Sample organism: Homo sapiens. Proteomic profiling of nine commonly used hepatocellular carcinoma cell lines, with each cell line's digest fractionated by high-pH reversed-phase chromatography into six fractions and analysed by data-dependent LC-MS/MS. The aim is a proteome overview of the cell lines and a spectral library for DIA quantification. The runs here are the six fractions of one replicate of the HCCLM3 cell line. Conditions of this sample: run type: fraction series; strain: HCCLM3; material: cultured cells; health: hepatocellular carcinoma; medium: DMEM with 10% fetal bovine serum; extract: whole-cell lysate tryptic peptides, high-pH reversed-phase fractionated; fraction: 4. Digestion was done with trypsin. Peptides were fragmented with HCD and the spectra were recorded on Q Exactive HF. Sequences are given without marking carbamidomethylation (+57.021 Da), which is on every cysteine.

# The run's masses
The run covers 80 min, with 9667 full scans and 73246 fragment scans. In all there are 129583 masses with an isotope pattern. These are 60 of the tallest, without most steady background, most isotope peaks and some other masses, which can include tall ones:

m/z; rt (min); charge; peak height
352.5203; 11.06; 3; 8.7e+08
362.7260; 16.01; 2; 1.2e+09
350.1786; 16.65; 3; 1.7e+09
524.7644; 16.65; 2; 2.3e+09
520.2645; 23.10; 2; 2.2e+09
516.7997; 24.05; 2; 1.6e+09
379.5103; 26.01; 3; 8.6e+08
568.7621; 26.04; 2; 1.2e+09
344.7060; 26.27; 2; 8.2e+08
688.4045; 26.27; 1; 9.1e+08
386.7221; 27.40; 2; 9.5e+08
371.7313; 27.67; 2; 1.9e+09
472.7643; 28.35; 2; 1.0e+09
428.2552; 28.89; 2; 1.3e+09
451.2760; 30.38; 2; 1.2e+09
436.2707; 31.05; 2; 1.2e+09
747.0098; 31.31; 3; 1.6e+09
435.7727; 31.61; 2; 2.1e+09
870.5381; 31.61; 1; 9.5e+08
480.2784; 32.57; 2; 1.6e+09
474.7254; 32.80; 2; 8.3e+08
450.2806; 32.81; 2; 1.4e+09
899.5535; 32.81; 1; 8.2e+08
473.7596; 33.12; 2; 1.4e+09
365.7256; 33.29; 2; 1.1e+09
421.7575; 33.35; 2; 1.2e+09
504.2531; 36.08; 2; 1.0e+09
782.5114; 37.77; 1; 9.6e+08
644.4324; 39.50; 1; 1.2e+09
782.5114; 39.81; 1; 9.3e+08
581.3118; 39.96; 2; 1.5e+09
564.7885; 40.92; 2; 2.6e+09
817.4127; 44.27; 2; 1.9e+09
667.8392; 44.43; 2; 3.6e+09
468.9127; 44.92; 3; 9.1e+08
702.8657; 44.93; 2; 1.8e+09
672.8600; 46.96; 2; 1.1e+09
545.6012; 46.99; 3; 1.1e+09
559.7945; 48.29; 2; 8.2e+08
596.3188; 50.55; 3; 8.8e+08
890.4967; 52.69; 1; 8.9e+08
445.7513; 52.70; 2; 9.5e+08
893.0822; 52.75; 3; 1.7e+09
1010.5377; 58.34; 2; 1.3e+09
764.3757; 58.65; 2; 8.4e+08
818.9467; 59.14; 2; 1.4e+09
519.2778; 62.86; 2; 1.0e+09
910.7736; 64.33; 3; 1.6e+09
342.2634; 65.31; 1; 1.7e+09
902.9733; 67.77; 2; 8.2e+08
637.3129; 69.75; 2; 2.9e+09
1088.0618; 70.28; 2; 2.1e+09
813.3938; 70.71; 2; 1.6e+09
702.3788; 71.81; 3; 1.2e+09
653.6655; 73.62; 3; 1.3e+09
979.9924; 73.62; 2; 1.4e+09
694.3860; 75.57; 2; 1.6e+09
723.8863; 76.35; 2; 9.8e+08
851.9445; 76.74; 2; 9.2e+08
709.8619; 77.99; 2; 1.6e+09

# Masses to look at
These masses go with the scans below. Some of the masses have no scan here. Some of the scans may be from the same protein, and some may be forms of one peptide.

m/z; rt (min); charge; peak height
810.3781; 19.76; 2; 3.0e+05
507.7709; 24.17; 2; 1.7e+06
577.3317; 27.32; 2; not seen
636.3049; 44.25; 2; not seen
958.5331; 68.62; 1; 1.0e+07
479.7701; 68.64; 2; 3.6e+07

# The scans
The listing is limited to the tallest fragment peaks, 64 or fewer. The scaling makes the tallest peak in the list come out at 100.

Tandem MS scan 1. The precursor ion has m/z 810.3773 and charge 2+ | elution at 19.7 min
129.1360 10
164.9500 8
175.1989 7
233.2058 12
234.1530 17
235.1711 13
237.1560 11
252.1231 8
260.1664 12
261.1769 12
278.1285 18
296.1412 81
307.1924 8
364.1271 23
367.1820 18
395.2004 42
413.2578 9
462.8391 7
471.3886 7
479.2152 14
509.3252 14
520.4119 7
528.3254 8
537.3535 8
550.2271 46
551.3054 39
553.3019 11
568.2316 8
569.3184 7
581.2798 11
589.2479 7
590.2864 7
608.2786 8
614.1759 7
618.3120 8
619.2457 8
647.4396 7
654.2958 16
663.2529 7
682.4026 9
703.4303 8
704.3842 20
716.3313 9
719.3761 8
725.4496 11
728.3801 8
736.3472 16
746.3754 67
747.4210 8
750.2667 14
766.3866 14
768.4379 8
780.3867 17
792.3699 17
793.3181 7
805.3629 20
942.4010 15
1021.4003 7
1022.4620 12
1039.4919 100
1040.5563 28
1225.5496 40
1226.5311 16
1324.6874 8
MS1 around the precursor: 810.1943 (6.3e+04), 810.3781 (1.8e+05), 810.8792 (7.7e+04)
Explained peaks: y4 at 550.2271; y7 at 805.3629; y8 at 942.4010; y9 at 1039.4919; y10 at 1225.5496; b3 at 296.1412; b4 at 395.2004; b5 at 581.2798; y9-NH3 at 1022.4620; y11-NH3++ at 654.2958; b3-H2O at 278.1285
Hits:
  GTHVWPHTGPTNCR	probable

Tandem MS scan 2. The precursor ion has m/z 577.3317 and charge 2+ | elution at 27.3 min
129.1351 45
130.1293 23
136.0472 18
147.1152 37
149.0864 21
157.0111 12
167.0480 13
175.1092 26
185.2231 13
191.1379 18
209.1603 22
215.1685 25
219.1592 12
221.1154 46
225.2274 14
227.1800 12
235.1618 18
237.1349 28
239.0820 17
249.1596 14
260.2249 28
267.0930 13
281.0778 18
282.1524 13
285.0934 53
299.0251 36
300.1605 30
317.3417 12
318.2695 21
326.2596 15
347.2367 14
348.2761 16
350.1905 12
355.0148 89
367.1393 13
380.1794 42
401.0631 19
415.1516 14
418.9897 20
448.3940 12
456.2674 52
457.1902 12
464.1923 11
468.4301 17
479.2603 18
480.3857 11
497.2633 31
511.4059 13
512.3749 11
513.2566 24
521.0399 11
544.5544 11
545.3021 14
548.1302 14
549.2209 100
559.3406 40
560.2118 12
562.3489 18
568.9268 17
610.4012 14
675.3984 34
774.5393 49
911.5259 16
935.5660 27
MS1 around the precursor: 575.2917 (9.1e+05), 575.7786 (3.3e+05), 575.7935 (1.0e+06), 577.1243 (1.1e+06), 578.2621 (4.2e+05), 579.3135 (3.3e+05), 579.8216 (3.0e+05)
Explained peaks: y1 at 147.1152; y3 at 347.2367; y6 at 675.3984; y8 at 911.5259; y8++ at 456.2674; b4 at 479.2603; y5-NH3 at 545.3021
Hits:
  LEHVLSQSIK	confident

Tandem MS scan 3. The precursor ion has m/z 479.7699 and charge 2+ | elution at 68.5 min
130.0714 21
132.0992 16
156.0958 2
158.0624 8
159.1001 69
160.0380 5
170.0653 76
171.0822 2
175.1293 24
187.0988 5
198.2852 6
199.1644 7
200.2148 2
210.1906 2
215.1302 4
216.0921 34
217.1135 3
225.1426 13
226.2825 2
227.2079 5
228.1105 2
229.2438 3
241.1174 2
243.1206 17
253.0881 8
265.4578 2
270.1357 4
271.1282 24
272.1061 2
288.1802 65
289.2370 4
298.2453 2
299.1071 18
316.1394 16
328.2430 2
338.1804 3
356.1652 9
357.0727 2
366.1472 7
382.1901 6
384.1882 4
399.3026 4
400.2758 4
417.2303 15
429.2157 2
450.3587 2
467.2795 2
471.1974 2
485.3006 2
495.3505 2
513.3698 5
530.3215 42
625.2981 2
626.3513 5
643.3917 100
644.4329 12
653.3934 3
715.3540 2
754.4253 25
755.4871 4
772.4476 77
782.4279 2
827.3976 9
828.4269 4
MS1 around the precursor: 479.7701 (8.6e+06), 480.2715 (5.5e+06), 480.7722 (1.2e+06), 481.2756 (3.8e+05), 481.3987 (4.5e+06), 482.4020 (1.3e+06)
Explained peaks: y3 at 417.2303; y4 at 530.3215; y5 at 643.3917; y6 at 772.4476; b2 at 316.1394; b3 at 429.2157; y6-H2O at 754.4253
Hits:
  WELLELR	confident

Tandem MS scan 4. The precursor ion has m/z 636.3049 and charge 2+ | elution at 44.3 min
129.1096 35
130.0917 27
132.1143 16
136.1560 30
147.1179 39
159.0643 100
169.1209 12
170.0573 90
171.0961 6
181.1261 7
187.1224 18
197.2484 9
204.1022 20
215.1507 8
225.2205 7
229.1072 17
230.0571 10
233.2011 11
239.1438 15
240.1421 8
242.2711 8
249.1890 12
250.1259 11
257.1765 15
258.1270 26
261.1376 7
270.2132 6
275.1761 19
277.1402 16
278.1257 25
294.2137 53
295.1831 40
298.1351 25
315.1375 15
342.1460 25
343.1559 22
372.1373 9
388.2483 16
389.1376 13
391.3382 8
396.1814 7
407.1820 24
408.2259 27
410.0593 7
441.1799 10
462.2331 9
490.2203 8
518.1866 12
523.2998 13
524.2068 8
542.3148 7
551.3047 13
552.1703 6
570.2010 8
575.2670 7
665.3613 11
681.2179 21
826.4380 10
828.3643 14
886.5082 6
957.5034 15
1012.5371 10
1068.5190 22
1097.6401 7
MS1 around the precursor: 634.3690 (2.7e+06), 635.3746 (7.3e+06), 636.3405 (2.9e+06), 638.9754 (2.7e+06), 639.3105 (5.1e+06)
Explained peaks: y1 at 147.1179; y2 at 275.1761; y3 at 388.2483; y4 at 551.3047; y5 at 665.3613; y7 at 957.5034; b2 at 315.1375; y8-NH3 at 1068.5190
Hits:
  WQEYNYLQK	probable

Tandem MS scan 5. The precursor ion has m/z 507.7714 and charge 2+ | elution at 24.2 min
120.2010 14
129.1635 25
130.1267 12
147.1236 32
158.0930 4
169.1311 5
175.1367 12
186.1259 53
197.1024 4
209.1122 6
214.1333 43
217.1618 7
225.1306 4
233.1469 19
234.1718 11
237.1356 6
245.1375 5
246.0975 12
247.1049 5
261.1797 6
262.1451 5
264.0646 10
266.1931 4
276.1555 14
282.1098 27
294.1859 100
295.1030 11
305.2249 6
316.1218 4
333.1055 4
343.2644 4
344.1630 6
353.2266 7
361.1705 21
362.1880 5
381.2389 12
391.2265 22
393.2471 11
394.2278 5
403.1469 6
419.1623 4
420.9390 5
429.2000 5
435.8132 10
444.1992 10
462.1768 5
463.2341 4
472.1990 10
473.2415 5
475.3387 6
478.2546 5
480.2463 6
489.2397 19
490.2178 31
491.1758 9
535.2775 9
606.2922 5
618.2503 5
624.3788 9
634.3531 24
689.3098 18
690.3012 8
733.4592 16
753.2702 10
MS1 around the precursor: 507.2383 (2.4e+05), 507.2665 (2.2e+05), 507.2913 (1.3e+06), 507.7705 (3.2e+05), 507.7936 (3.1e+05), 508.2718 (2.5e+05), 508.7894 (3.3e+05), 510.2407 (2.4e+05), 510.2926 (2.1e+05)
Explained peaks: y3 at 391.2265; y4 at 478.2546; y5 at 535.2775; y6 at 634.3531; b3 at 282.1098; b5 at 480.2463; b8++ at 361.1705; b7-H2O at 606.2922
Hits:
  GSHVVGSPFK	confident

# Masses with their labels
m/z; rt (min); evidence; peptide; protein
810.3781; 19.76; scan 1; GTHVWPHTGPTNCR; ASPH
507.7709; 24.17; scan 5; GSHVVGSPFK; FLNB
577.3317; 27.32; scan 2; LEHVLSQSIK; NBEAL1
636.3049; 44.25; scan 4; WQEYNYLQK; COG7
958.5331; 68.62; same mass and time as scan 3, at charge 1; WELLELR; YARS1
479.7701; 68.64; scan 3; WELLELR; YARS1